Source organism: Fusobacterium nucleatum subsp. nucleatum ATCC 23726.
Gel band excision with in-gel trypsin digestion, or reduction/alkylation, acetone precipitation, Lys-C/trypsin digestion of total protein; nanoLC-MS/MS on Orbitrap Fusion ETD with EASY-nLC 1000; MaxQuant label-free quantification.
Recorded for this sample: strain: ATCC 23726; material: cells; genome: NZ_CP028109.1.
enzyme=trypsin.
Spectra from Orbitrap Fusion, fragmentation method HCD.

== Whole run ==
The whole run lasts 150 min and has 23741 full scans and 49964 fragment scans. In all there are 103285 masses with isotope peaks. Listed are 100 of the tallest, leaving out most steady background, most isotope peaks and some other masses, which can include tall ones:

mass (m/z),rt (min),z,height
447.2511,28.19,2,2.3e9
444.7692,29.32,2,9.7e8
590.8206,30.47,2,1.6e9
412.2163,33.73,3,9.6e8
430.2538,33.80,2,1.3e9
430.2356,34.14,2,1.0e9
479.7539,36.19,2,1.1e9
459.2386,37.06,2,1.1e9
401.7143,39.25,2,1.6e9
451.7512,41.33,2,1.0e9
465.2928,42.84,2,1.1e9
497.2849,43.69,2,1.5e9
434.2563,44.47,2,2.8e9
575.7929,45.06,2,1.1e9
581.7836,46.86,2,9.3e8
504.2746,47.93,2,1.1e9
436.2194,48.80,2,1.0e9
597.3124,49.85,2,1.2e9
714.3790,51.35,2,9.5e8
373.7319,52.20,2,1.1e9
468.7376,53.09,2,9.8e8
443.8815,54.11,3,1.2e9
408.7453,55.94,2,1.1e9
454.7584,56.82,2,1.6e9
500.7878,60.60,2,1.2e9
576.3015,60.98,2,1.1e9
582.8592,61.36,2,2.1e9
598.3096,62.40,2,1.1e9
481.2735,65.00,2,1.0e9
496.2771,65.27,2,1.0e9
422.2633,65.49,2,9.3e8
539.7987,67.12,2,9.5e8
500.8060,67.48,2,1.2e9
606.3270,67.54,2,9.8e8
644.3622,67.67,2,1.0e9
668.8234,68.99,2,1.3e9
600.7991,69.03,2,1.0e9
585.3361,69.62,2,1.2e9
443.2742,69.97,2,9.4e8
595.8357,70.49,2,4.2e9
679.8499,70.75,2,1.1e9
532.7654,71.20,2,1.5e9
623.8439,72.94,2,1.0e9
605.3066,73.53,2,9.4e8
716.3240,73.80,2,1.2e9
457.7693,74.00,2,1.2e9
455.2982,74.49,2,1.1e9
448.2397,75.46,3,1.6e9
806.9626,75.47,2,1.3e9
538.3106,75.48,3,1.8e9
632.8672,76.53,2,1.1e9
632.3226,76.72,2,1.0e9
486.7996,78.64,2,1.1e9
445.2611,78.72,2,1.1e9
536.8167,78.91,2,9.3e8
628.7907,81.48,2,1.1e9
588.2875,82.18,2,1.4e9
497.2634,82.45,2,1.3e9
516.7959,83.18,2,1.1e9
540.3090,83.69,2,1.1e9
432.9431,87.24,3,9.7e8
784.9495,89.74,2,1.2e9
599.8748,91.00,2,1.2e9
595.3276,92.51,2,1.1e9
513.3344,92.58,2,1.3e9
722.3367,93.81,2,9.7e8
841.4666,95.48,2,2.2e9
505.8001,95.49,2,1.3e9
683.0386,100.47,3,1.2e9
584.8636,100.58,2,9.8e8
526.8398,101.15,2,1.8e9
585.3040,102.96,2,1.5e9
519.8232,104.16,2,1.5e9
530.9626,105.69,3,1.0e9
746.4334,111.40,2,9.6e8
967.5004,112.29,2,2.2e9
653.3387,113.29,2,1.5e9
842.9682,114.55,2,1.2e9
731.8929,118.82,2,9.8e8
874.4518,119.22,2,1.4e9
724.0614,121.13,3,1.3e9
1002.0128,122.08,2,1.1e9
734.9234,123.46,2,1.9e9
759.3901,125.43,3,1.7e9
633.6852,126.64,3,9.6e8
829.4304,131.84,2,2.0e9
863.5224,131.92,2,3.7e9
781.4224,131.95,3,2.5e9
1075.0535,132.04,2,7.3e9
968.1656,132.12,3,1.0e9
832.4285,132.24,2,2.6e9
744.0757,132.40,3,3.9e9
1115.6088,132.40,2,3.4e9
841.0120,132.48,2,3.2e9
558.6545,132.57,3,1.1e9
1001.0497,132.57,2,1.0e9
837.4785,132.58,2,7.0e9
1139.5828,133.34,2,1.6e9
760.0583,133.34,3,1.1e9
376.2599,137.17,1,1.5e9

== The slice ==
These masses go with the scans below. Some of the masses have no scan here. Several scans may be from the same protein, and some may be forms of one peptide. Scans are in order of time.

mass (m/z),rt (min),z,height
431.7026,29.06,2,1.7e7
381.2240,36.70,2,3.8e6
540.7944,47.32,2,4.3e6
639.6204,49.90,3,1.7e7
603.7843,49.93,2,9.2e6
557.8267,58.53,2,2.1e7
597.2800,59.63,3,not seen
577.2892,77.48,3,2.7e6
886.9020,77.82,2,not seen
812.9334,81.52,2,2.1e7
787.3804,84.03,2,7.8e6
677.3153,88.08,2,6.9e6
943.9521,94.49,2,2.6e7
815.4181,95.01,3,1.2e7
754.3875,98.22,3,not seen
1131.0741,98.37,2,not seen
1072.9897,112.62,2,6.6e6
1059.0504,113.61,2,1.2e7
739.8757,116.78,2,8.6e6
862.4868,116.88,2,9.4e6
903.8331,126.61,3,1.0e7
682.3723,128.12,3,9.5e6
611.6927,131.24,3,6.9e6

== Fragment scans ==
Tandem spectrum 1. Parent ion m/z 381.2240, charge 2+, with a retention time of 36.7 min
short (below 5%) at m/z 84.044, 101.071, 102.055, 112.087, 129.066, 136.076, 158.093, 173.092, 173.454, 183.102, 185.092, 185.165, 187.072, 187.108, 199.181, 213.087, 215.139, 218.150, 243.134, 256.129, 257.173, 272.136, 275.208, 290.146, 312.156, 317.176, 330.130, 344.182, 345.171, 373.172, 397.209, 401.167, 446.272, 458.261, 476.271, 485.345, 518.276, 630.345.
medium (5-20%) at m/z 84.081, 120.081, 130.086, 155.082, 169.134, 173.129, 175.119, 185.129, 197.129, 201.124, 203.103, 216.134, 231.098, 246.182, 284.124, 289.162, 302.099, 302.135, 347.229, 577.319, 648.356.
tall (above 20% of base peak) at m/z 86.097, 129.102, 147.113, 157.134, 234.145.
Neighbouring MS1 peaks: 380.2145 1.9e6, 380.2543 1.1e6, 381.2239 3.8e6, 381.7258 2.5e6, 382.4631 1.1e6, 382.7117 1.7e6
Ion assignments: 147.113 = y1+, 234.145 = y2+, 347.229 = y3+, 476.271 = y4+, 577.319 = y5+, 289.162 = y5++, 648.356 = y6+, 185.129 = b2+, 129.102 = y1-H2O+, 130.086 = y1-NH3+, 216.134 = y2-H2O+, 458.261 = y4-H2O+, 630.345 = y6-H2O+, 397.209 = b4-H2O+, 157.134 = a2+, 155.082 = internal AT-H2O, 173.092 = internal AT, 173.129 = internal LS-CO, 201.124 = internal LS, 203.103 = internal TE-CO, 213.087 = internal TE-H2O, 215.139 = internal EL-CO, 231.098 = internal TE, 243.134 = internal EL, 284.124 = internal ATE-H2O, 302.135 = internal ATE, 344.182 = internal TEL, 84.044 = imm. E-H2O, 84.081 = imm. K-NH3, 86.097 = imm. L/I, 102.055 = imm. E
Proposed peptide: LATELSK, confident

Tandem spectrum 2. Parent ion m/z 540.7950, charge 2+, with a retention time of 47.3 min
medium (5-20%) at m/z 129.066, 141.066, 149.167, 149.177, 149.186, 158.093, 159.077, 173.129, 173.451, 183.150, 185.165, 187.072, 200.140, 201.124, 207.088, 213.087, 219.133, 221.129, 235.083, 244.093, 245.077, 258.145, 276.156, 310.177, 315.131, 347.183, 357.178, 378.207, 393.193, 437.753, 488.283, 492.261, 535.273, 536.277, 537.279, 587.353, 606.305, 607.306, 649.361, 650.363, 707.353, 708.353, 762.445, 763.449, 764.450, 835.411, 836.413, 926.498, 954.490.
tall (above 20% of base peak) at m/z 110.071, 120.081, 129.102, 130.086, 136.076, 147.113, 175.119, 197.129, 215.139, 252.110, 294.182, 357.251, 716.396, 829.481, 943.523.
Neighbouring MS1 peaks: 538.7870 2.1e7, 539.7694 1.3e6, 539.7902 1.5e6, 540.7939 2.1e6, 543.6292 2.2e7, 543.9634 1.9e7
Ion assignments: 175.119 = y1+, 488.283 = y4+, 587.353 = y5+, 294.182 = y5++, 716.396 = y6+, 829.481 = y7+, 943.523 = y8+, 252.110 = b2+, 158.093 = y1-NH3+, 926.498 = y8-NH3+, 235.083 = b2-NH3+, 347.183 = b3-H2O+, 357.178 = internal NIE, 110.071 = imm. H
Proposed peptide: HNIEVVVDR, confident
Probably mixed in: EIQTNVSMR (2+, m/z 539.27): 393.193 = y3+, 492.261 = y4+, 606.305 = y5+, 707.353 = y6+, 835.411 = y7+

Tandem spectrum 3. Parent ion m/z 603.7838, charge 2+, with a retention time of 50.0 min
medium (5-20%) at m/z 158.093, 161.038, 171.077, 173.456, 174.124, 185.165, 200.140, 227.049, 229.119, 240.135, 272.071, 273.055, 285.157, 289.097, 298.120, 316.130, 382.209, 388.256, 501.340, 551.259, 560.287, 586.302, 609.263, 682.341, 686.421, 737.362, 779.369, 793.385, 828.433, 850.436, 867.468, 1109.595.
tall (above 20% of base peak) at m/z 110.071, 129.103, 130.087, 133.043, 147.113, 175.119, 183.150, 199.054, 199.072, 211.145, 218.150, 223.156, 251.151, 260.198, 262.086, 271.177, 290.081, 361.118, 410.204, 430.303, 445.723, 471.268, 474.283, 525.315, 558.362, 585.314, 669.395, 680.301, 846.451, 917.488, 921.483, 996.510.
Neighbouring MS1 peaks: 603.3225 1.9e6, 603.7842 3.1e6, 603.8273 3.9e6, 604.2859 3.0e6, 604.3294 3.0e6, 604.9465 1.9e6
Ion assignments: 147.113 = y1+, 260.198 = y2+, 430.303 = y4+, 501.340 = y5+, 558.362 = y6+, 686.421 = y7+, 846.451 = y8+, 917.488 = y9+, 290.081 = b2+, 361.118 = b3+, 129.103 = y1-H2O+, 130.087 = y1-NH3+, 669.395 = y7-NH3+, 272.071 = b2-H2O+, 133.043 = a1+, 262.086 = a2+
Proposed peptide: C(+57.02)EAC(+57.02)QGAGILK, confident

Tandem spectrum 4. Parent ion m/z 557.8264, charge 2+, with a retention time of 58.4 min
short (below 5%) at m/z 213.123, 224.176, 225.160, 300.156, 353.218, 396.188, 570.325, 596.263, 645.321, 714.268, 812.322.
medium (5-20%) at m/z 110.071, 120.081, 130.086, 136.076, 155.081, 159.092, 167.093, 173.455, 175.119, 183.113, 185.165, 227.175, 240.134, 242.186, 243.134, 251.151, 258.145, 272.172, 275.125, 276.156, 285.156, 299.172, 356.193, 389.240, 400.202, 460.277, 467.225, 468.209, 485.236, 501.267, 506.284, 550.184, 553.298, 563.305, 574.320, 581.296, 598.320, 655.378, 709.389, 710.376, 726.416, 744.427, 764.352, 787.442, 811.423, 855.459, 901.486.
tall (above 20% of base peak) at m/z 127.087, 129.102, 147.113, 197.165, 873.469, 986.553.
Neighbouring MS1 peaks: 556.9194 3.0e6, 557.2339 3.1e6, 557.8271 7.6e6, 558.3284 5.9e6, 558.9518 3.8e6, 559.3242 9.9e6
Ion assignments: 147.113 = y1+, 276.156 = y2+, 389.240 = y3+, 460.277 = y4+, 574.320 = y5+, 744.427 = y7+, 873.469 = y8+, 986.553 = y9+, 242.186 = b2+, 655.378 = b6+, 726.416 = b7+, 129.102 = y1-H2O+, 130.086 = y1-NH3+, 258.145 = y2-H2O+, 855.459 = y8-H2O+, 224.176 = b2-H2O+, 225.160 = b2-NH3+, 353.218 = b3-H2O+, 709.389 = b7-NH3+, 285.156 = internal GLN, 299.172 = internal LNA, 300.156 = internal IEG, 356.193 = internal GLNA
Proposed peptide: KIEGLNALEK, confident

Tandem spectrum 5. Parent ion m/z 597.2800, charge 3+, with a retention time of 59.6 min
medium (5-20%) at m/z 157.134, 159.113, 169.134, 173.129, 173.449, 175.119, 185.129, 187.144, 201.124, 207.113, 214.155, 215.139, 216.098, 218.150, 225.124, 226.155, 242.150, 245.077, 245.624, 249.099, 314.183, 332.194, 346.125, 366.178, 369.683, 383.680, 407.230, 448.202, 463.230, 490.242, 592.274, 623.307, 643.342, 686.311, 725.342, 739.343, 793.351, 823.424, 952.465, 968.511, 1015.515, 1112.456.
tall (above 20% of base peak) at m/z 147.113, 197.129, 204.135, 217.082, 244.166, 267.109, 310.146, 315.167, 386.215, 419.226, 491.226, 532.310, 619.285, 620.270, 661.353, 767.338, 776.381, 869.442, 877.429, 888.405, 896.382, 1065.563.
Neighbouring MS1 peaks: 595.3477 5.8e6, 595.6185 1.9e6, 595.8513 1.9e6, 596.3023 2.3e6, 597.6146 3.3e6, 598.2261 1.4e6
Ion assignments: 147.113 = y1+, 204.135 = y2+, 332.194 = y3+, 419.226 = y4+, 532.310 = y5+, 661.353 = y6+, 776.381 = y7+, 877.429 = y8+, 242.150 = b2+, 686.311 = b11++, 314.183 = y3-H2O+, 315.167 = y3-NH3+, 643.342 = y6-H2O+, 225.124 = b2-NH3+, 490.242 = b4-H2O+, 491.226 = b4-NH3+, 245.624 = b4-H2O++, 619.285 = b5-H2O+, 620.270 = b5-NH3+, 310.146 = b5-H2O++, 767.338 = b6-NH3+, 383.680 = b6-H2O++, 896.382 = b7-NH3+, 448.202 = b7-H2O++, 1112.456 = b9-NH3+, 214.155 = a2+, 173.129 = internal IS-CO, 201.124 = internal IS, 216.098 = internal SQ, 217.082 = internal TD, 245.077 = internal DE, 249.099 = internal EH-H2O, 267.109 = internal EH, 346.125 = internal ETD
Proposed peptide: QLEHEFETDEISQGK, confident

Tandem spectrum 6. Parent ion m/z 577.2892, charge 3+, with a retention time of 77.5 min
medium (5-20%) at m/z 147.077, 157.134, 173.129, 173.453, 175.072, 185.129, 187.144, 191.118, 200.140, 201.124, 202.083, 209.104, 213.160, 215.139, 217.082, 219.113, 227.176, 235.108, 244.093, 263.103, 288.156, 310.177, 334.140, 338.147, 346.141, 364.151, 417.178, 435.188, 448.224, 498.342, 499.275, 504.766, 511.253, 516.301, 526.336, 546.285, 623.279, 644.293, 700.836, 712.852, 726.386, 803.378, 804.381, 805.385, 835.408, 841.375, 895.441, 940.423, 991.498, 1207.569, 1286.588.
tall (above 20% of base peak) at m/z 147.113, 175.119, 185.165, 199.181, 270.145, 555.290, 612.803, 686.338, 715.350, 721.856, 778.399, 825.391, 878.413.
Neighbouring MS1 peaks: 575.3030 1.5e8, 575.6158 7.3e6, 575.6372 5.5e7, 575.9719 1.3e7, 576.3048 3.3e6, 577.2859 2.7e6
Ion assignments: 175.119 = y1+, 516.301 = y4+, 895.441 = y7+, 448.224 = y7++, 504.766 = y8++, 555.290 = y9++, 612.803 = y10++, 686.338 = y11++, 721.856 = y12++, 778.399 = y13++, 175.072 = b2+, 288.156 = b3+, 499.275 = y4-NH3+, 715.350 = y6-NH3+, 878.413 = y7-NH3+, 991.498 = y8-NH3+, 546.285 = y9-H2O++, 1207.569 = y10-NH3+, 712.852 = y12-H2O++, 270.145 = b3-H2O+, 147.077 = a2+, 157.134 = internal LA-CO, 173.129 = internal SL-CO, 185.129 = internal LA, 187.144 = internal TI-CO, 191.118 = internal AF-CO, 201.124 = internal SL, 215.139 = internal TI, 217.082 = internal DT, 219.113 = internal AF, 235.108 = internal FD-CO, 263.103 = internal FD, 334.140 = internal AFD, 346.141 = internal FDT-H2O, 364.151 = internal FDT, 435.188 = internal AFDT
Proposed peptide: SSLAFDTIYSEGQRR, confident

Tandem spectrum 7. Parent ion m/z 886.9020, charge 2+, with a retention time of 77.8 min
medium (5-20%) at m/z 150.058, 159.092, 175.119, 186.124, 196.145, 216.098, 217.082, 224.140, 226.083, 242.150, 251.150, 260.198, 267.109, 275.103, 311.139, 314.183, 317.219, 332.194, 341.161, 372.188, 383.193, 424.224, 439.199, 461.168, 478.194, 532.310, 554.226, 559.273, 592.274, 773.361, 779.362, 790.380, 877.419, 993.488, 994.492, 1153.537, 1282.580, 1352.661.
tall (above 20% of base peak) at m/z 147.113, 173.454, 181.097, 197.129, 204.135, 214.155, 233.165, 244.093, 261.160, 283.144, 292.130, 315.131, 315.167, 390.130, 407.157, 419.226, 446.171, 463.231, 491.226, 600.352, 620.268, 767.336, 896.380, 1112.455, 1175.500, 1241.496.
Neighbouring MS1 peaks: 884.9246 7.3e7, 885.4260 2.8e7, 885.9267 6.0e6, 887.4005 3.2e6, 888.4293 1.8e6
Against scan 5, this peptide measures about 17.03 Da lighter. Recurring here: scan 5's y1+, y2+, y3+, y4+, y5+ and y8+.
Ion assignments: 147.113 = y1+, 204.135 = y2+, 332.194 = y3+, 419.226 = y4+, 532.310 = y5+, 877.419 = y8+, 1153.537 = y10+, 1282.580 = y11+, 491.226 = b4+, 620.268 = b5+, 767.336 = b6+, 896.380 = b7+, 1112.455 = b9+, 1241.496 = b10+, 186.124 = y2-H2O+, 314.183 = y3-H2O+, 315.167 = y3-NH3+, 197.129 = a2+, 463.231 = a4+, 592.274 = a5+
Proposed peptide: (-17.03)-QLEHEFETDEISQGK, confident

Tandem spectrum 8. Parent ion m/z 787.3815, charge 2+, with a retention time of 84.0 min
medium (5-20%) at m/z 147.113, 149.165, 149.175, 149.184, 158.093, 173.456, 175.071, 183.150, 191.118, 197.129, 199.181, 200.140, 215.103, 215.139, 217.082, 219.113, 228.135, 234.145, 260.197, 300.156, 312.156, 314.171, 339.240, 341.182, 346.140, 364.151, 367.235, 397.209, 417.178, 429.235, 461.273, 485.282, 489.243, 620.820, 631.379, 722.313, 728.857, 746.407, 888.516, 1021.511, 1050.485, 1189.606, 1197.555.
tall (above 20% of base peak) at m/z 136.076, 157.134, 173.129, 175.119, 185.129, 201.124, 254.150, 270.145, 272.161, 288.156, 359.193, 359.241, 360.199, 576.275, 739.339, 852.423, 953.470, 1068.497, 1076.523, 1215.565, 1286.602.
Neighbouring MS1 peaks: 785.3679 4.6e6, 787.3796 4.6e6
Against scan 6, this peptide measures about 156.10 Da lighter. Shared peaks include that scan's b2+, b3+ and y1+. Shifted by that mass: that scan's y4+ to 360.199 (y3+ here), y7+ to 739.339 (y6+ here).
Ion assignments: 175.119 = y1+, 360.199 = y3+, 489.243 = y4+, 576.275 = y5+, 739.339 = y6+, 852.423 = y7+, 953.470 = y8+, 1068.497 = y9+, 1215.565 = y10+, 1286.602 = y11+, 175.071 = b2+, 288.156 = b3+, 359.193 = b4+, 158.093 = y1-NH3+, 722.313 = y6-NH3+, 1050.485 = y9-H2O+, 1197.555 = y10-H2O+, 270.145 = b3-H2O+, 341.182 = b4-H2O+, 157.134 = internal LA-CO, 173.129 = internal SL-CO, 185.129 = internal LA, 191.118 = internal AF-CO, 197.129 = internal TI-H2O, 201.124 = internal SL, 215.139 = internal TI, 217.082 = internal DT, 219.113 = internal AF, 254.150 = internal SLA-H2O, 272.161 = internal SLA, 346.140 = internal FDT-H2O, 364.151 = internal FDT, 136.076 = imm. Y
Proposed peptide: SSLAFDTIYSEGQR, confident

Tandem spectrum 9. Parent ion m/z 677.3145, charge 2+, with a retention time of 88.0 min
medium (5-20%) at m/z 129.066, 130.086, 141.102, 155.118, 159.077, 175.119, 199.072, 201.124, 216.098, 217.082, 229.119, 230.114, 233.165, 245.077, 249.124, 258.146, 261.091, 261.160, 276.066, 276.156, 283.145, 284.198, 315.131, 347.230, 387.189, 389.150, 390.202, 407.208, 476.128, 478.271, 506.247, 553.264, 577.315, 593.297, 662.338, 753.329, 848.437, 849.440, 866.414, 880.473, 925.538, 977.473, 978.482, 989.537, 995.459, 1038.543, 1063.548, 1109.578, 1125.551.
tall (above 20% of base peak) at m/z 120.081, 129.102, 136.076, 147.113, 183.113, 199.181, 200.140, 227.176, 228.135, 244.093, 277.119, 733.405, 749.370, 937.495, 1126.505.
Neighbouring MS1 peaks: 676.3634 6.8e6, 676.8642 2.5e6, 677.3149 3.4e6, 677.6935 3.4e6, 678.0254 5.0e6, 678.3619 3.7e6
Ion assignments: 147.113 = y1+, 347.230 = y3+, 478.271 = y4+, 593.297 = y5+, 753.329 = y6+, 866.414 = y7+, 995.459 = y8+, 1126.505 = y9+, 228.135 = b2+, 129.102 = y1-H2O+, 130.086 = y1-NH3+, 200.140 = a2+, 389.150 = internal IC(+57.02)D
Proposed peptide: NIMEIC(+57.02)DMSIK, confident
Probably mixed in: ILFEVSGVTEEK (2+, m/z 675.86): 227.176 = b2+, 276.156 = y2+, 506.247 = y4+, 662.338 = y6+, 749.370 = y7+, 848.437 = y8+

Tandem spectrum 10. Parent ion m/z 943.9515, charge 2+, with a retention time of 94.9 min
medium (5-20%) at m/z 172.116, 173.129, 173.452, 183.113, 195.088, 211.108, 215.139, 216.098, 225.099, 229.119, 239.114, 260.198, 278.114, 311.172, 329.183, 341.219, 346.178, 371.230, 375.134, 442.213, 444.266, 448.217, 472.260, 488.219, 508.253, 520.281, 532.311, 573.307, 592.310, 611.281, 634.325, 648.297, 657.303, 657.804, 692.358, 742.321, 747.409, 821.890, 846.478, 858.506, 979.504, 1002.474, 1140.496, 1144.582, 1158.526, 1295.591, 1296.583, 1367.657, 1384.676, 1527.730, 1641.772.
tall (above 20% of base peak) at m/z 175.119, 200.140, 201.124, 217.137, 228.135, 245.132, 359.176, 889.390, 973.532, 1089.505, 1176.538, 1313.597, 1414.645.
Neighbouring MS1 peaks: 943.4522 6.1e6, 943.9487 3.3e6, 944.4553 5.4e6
Ion assignments: 175.119 = y1+, 448.217 = y4+, 611.281 = y5+, 742.321 = y6+, 889.390 = y7+, 1002.474 = y8+, 1089.505 = y9+, 1176.538 = y10+, 1313.597 = y11+, 657.303 = y11++, 1414.645 = y12+, 1527.730 = y13+, 1641.772 = y14+, 245.132 = b2+, 359.176 = b3+, 472.260 = b4+, 573.307 = b5+, 1144.582 = b10+, 1158.526 = y10-H2O+, 1295.591 = y11-H2O+, 648.297 = y11-H2O++, 692.358 = b6-H2O+, 979.504 = b9-H2O+, 217.137 = a2+, 444.266 = a4+, 173.129 = internal SI-CO, 183.113 = internal SI-H2O, 201.124 = internal SI, 215.139 = internal LT, 225.099 = internal HS, 239.114 = internal TH, 311.172 = internal NLT-H2O, 329.183 = internal NLT, 341.219 = internal INL, 657.804 = y11++ iso1, 1296.583 = y11-H2O+ iso1
Proposed peptide: MINLTHSSIFMYSADR picked at isotope +1, fairly confident
Probably mixed in: LNYEDENYVINMEIK (2+, m/z 943.95): 228.135 = b2+, 260.198 = y2+, 520.281 = y4+, 634.325 = y5+, 747.409 = y6+, 846.478 = y7+, 1367.657 = y11+

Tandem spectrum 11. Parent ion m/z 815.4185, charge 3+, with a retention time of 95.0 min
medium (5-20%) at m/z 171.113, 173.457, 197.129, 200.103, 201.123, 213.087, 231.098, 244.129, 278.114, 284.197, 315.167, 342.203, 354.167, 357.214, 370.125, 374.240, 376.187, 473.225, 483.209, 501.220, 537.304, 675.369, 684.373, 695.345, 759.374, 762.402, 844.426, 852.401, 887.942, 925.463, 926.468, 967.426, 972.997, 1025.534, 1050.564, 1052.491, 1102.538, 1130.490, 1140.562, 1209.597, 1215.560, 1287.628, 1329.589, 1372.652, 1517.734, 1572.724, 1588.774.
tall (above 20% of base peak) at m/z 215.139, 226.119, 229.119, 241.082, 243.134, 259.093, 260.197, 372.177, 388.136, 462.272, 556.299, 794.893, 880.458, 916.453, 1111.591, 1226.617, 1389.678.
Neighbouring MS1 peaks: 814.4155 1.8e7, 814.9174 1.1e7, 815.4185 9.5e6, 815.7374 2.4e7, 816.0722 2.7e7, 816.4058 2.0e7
Ion assignments: no assignments
Proposed peptide: no confident match

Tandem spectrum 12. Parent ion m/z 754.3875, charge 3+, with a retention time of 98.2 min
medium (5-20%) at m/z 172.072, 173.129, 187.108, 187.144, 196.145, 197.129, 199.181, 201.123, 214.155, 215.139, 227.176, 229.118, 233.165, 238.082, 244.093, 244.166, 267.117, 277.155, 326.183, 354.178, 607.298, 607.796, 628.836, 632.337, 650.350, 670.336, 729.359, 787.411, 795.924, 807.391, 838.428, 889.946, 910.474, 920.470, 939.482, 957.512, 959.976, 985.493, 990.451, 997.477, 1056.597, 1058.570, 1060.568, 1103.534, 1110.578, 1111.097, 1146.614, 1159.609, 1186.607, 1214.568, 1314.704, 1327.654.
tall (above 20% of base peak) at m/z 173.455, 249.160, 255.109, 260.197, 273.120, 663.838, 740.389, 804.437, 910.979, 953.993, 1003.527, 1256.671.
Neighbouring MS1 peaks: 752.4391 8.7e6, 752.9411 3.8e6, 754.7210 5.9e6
Ion assignments: 260.197 = y2+, 650.350 = y5+, 787.411 = y6+, 957.512 = y8+, 1058.570 = y9+, 1159.609 = y10+, 1256.671 = y11+, 628.836 = y11++, 172.072 = b2+, 273.120 = b3+, 632.337 = y5-H2O+, 255.109 = b3-H2O+, 354.178 = b4-H2O+
Proposed peptide: GNTVYILDEPTTGLHFQDIK, fairly confident

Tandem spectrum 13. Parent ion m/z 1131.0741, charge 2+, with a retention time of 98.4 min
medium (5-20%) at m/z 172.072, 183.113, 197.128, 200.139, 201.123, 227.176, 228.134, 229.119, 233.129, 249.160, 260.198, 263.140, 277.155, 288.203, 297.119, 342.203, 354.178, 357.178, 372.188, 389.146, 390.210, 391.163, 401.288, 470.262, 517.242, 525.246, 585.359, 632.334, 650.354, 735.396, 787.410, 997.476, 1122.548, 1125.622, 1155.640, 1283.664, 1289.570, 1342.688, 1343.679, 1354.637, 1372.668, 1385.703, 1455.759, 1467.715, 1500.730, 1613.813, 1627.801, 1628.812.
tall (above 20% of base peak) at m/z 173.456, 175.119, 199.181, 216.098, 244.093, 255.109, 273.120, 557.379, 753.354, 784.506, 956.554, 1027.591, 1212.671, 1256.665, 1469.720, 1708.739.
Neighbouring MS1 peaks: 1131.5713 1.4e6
The same neutral mass as scan 12, in a different charge state and at about the same time. The peaks in common include scan 12's b2+, b3+, y2+, y5+, y6+ and y11+.
Ion assignments: 260.198 = y2+, 650.354 = y5+, 787.410 = y6+, 1256.665 = y11+, 1385.703 = y12+, 1500.730 = y13+, 1613.813 = y14+, 172.072 = b2+, 273.120 = b3+, 372.188 = b4+, 632.334 = y5-H2O+, 255.109 = b3-H2O+, 354.178 = b4-H2O+, 517.242 = b5-H2O+, 1122.548 = precursor-NH3++, 342.203 = internal ILD, 357.178 = internal QDI, 391.163 = internal FQD, 470.262 = internal PTTGL
Proposed peptide: GNTVYILDEPTTGLHFQDIK, confident

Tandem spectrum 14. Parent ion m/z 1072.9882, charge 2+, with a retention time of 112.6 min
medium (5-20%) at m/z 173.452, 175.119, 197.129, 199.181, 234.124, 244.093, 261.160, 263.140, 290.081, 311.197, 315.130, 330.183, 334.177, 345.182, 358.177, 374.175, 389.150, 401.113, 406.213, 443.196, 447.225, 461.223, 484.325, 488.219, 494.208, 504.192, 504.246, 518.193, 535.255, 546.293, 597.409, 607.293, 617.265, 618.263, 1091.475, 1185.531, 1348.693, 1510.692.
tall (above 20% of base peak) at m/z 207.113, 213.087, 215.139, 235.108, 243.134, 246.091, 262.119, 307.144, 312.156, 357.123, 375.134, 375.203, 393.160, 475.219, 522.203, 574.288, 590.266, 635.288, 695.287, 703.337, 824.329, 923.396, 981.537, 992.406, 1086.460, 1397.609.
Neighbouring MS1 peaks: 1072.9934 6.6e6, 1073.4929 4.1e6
Ion assignments: 307.144 = y2+, 406.213 = y3+, 535.255 = y4+, 695.287 = y5+, 824.329 = y6+, 923.396 = y7+, 1086.460 = y8+, 1185.531 = y9+, 1397.609 = y11+, 1510.692 = y12+, 243.134 = b2+, 374.175 = b3+, 488.219 = b4+, 635.288 = b5+, 618.263 = b5-NH3+, 215.139 = a2+, 607.293 = a5+, 312.156 = internal PDV, 357.123 = internal EMN-H2O, 375.134 = internal EMN, 375.203 = internal NFL, 389.150 = internal VEC(+57.02), 393.160 = internal MNF, 475.219 = internal PDVY, 518.193 = internal VEC(+57.02)E, 522.203 = internal EMNF, 574.288 = internal PDVYV
Proposed peptide: IEMNFLPDVYVEC(+57.02)EVC(+57.02)K, confident

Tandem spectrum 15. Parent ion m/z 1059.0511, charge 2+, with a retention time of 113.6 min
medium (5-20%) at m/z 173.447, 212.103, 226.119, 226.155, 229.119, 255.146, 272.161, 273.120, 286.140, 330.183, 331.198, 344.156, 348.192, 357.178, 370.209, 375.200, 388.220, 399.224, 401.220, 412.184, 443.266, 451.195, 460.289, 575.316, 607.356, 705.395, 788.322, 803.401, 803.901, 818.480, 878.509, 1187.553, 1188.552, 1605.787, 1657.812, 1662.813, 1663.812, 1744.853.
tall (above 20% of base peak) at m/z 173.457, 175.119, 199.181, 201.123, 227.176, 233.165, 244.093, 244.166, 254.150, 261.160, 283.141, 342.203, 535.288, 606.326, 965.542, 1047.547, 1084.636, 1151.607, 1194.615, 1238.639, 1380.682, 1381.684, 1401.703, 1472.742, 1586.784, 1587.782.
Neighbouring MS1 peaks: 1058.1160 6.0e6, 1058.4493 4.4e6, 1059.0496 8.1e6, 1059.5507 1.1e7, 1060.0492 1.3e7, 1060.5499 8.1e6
Ion assignments: 244.166 = y2+, 331.198 = y3+, 388.220 = y4+, 535.288 = y5+, 606.326 = y6+, 705.395 = y7+, 818.480 = y8+, 1047.547 = y11+, 1194.615 = y12+, 1380.682 = y14+, 1605.787 = y17+, 803.401 = y17++, 1662.813 = y18+, 227.176 = b2+, 342.203 = b3+, 226.155 = y2-H2O+, 370.209 = y4-H2O+, 1587.782 = y17-H2O+, 199.181 = a2+, 212.103 = internal GPG, 226.119 = internal PGA, 283.141 = internal GPGA, 286.140 = internal DIG, 375.200 = internal VAFG, 399.224 = internal LDIG, 412.184 = internal PGAGE, 803.901 = y17++ iso1, 1381.684 = y14+ iso1, 1663.812 = y18+ iso1
Proposed peptide: ILDIGPGAGEFGGDIVAFGSPK, confident
Probably mixed in: LFISANAYSGESGTIFSVVR (2+, m/z 1059.55): 175.119 = y1+, 261.160 = b2+, 460.289 = y4+, 607.356 = y5+, 878.509 = y8+, 965.542 = y9+, 1151.607 = y11+, 1238.639 = y12+, 1401.703 = y13+, 1472.742 = y14+, 1586.784 = y15+, 1657.812 = y16+, 1744.853 = y17+

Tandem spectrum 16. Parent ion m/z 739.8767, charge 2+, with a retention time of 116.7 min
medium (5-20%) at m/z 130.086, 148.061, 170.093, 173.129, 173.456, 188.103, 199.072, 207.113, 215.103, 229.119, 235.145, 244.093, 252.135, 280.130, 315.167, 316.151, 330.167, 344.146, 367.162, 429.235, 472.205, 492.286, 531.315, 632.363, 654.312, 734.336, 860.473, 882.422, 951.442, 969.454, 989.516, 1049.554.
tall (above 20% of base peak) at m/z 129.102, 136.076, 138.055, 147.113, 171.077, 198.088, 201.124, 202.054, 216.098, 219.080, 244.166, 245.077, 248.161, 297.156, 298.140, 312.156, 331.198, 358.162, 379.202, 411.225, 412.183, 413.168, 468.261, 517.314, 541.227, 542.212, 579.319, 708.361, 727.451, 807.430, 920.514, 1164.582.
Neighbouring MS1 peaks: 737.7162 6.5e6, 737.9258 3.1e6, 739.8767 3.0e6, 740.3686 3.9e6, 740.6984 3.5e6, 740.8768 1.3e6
Ion assignments: 147.113 = y1+, 248.161 = y2+, 379.202 = y3+, 492.286 = y4+, 579.319 = y5+, 708.361 = y6+, 807.430 = y7+, 920.514 = y8+, 1049.554 = y9+, 1164.582 = y10+, 216.098 = b2+, 315.167 = b3+, 129.102 = y1-H2O+, 130.086 = y1-NH3+, 198.088 = b2-H2O+, 199.072 = b2-NH3+, 297.156 = b3-H2O+, 298.140 = b3-NH3+, 412.183 = b4-H2O+, 413.168 = b4-NH3+, 541.227 = b5-H2O+, 542.212 = b5-NH3+, 654.312 = b6-H2O+, 882.422 = b8-H2O+, 969.454 = b9-H2O+, 188.103 = a2+, 173.129 = internal SI-CO, 201.124 = internal SI, 215.103 = internal VD, 229.119 = internal VE, 245.077 = internal DE, 312.156 = internal ESI-H2O, 316.151 = internal VES, 330.167 = internal ESI, 344.146 = internal VDE, 358.162 = internal DEI, 429.235 = internal IVES
Proposed peptide: QSVDEIVESIMTK, confident
Probably mixed in: YVNELDYVAYEDLTSISPK (3+, m/z 740.36): 244.166 = y2+, 331.198 = y3+, 531.315 = y5+, 632.363 = y6+, 734.336 = b6+, 860.473 = y8+, 989.516 = y9+

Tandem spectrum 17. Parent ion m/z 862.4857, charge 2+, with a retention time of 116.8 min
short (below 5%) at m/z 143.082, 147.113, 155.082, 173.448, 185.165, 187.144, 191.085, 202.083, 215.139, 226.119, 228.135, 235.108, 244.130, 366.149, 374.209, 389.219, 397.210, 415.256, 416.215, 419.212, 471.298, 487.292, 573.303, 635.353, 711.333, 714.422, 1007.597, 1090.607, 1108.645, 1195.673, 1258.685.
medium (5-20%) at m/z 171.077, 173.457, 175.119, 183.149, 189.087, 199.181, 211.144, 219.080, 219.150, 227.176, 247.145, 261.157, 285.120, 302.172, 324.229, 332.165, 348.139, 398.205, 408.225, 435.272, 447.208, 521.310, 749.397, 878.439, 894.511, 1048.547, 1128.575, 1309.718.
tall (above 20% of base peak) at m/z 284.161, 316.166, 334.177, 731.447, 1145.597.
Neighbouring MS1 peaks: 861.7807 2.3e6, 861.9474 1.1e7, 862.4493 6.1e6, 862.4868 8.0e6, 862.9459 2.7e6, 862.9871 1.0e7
Ion assignments: 147.113 = y1+, 261.157 = y2+, 408.225 = y3+, 521.310 = y4+, 731.447 = y6+, 894.511 = y7+, 1007.597 = y8+, 1108.645 = y9+, 1195.673 = y10+, 1309.718 = y11+, 189.087 = b2+, 302.172 = b3+, 415.256 = b4+, 244.130 = y2-NH3+, 714.422 = y6-NH3+, 171.077 = b2-H2O+, 284.161 = b3-H2O+, 324.229 = internal PIL, 374.209 = internal LYP, 416.215 = internal INST, 471.298 = internal PILF, 487.292 = internal LYPI
Proposed peptide: STLINSTLYPILFNK, confident
Probably mixed in: VFSMIPGLENAEFIR (2+, m/z 861.95): 175.119 = y1+, 247.145 = b2+, 334.177 = b3+, 435.272 = y3+, 635.353 = y5+, 749.397 = y6+, 878.439 = y7+, 1048.547 = y9+, 1145.597 = y10+, 1258.685 = y11+

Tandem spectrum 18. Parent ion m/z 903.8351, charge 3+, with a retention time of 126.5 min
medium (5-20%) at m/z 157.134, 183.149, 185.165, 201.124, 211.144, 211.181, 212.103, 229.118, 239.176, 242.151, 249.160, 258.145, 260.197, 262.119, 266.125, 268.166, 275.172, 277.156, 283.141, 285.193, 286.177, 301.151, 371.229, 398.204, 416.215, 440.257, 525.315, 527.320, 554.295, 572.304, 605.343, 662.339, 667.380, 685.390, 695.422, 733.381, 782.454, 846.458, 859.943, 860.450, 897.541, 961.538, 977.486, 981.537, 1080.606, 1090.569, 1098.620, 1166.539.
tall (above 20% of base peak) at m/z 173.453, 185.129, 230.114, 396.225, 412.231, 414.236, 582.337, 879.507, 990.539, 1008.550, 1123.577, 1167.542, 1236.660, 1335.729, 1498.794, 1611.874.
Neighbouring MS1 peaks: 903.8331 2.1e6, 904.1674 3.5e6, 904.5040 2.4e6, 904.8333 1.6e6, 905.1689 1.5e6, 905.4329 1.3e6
Ion assignments: 275.172 = y2+, 412.231 = y3+, 525.315 = y4+, 582.337 = y5+, 695.422 = y6+, 782.454 = y7+, 879.507 = y8+, 440.257 = y8++, 1008.550 = y9+, 1123.577 = y10+, 1236.660 = y11+, 1335.729 = y12+, 1498.794 = y13+, 1611.874 = y14+, 185.129 = b2+, 286.177 = b3+, 414.236 = b4+, 527.320 = b5+, 1098.620 = b12+, 258.145 = y2-NH3+, 990.539 = y9-H2O+, 268.166 = b3-H2O+, 396.225 = b4-H2O+, 981.537 = b11-H2O+, 1080.606 = b12-H2O+, 157.134 = a2+, 201.124 = internal SI, 212.103 = internal TQ-H2O, 229.118 = internal LD, 230.114 = internal TQ, 242.151 = internal QI, 249.160 = internal LY-CO, 266.125 = internal HQ, 277.156 = internal LY, 283.141 = internal ATQ-H2O, 301.151 = internal ATQ, 371.229 = internal LTGV, 605.343 = internal PSIGLH
Proposed peptide: LATQIGSGLTGVLYVLDEPSIGLHQK, confident

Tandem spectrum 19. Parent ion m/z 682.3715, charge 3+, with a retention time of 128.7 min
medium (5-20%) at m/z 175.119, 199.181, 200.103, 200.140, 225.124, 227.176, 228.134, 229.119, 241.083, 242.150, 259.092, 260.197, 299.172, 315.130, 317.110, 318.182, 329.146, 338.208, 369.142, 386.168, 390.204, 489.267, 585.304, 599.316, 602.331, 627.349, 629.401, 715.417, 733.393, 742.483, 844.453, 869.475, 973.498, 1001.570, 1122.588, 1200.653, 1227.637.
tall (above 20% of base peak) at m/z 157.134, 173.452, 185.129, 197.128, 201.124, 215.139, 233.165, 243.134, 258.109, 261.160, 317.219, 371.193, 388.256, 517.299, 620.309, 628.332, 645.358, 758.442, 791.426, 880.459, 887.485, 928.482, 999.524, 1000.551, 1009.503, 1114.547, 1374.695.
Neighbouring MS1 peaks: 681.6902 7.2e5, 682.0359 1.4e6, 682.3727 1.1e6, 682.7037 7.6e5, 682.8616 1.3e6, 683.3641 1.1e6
Ion assignments: no assignments
Proposed peptide: none found
Part of the spectrum fits: IAADAQVFIDAHSTVTVER (3+, m/z 681.69): 175.119 = y1+, 185.129 = b2+, 371.193 = b4+, 791.426 = y7+, 928.482 = y8+, 999.524 = y9+, 1114.547 = y10+, 1227.637 = y11+, 1374.695 = y12+

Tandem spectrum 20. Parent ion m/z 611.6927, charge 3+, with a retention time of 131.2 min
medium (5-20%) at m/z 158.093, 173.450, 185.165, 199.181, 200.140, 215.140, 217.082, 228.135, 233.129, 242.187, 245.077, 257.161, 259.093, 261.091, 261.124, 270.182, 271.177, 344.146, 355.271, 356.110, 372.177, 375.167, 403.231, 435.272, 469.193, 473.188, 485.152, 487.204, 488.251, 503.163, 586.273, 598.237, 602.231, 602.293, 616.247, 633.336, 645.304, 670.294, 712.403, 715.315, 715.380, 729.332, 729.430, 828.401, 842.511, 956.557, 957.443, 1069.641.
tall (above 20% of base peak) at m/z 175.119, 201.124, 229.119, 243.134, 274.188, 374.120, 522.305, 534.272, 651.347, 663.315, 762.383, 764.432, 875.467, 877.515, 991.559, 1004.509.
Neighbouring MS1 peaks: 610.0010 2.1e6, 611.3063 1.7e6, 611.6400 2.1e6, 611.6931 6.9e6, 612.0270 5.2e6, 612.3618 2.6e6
Ion assignments: 175.119 = y1+, 435.272 = y3+, 522.305 = y4+, 651.347 = y5+, 764.432 = y6+, 877.515 = y7+, 991.559 = y8+, 242.187 = b2+, 355.271 = b3+, 729.430 = b6+, 842.511 = b7+, 956.557 = b8+, 1069.641 = b9+, 158.093 = y1-NH3+, 271.177 = y2-NH3+, 633.336 = y5-H2O+, 712.403 = b6-NH3+, 375.167 = internal PYN, 488.251 = internal LPYN, 602.293 = internal PYNLN, 715.380 = internal PYNLNL
Proposed peptide: IKLPYNLNLLESFIR, confident

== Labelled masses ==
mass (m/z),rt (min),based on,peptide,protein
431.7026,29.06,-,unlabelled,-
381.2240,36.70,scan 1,LATELSK,uvrA
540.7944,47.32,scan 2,HNIEVVVDR,uvrA
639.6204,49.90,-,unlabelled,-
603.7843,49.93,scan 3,C(+57.02)EAC(+57.02)QGAGILK,uvrA
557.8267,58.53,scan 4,KIEGLNALEK,uvrA
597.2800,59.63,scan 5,QLEHEFETDEISQGK,TIGR00255 family protein (D5RF61)
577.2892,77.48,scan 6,SSLAFDTIYSEGQRR,uvrA
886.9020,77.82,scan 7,(-17.03)-QLEHEFETDEISQGK,TIGR00255 family protein (D5RF61)
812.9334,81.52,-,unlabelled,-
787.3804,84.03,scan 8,SSLAFDTIYSEGQR,uvrA
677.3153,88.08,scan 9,NIMEIC(+57.02)DMSIK,uvrA
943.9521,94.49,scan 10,MINLTHSSIFMYSADR picked at isotope +1,Autotransporter beta-domain protein (D5RDJ8)
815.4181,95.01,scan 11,unlabelled,-
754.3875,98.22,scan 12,GNTVYILDEPTTGLHFQDIK,uvrA
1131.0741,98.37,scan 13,GNTVYILDEPTTGLHFQDIK,uvrA
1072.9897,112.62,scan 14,IEMNFLPDVYVEC(+57.02)EVC(+57.02)K,uvrA
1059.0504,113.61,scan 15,ILDIGPGAGEFGGDIVAFGSPK,uvrA
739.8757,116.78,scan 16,QSVDEIVESIMTK,uvrA
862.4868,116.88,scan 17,STLINSTLYPILFNK,uvrA
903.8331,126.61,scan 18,LATQIGSGLTGVLYVLDEPSIGLHQK,uvrA
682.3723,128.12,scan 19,unlabelled,-
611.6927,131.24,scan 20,IKLPYNLNLLESFIR,TIGR00255 family protein (D5RF61)

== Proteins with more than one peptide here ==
- Scans 1, 2, 3, 4, 6, 8, 9, 12, 13, 14, 15, 16, 17 and 18: 13 peptides of UvrABC system protein A (uvrA, D5RCJ7). These scans cover residues 54-68, 146-158, 215-223, 445-455, 515-540, 575-596, 663-677, 690-699, 755-782, 855-861 and 865-884 of its 960 residues.
- Scans 5, 7 and 20: 2 peptides of TIGR00255 family protein (HMPREF0397_1846, D5RF61). These scans cover residues 35-49 and 231-245 of its 292 residues.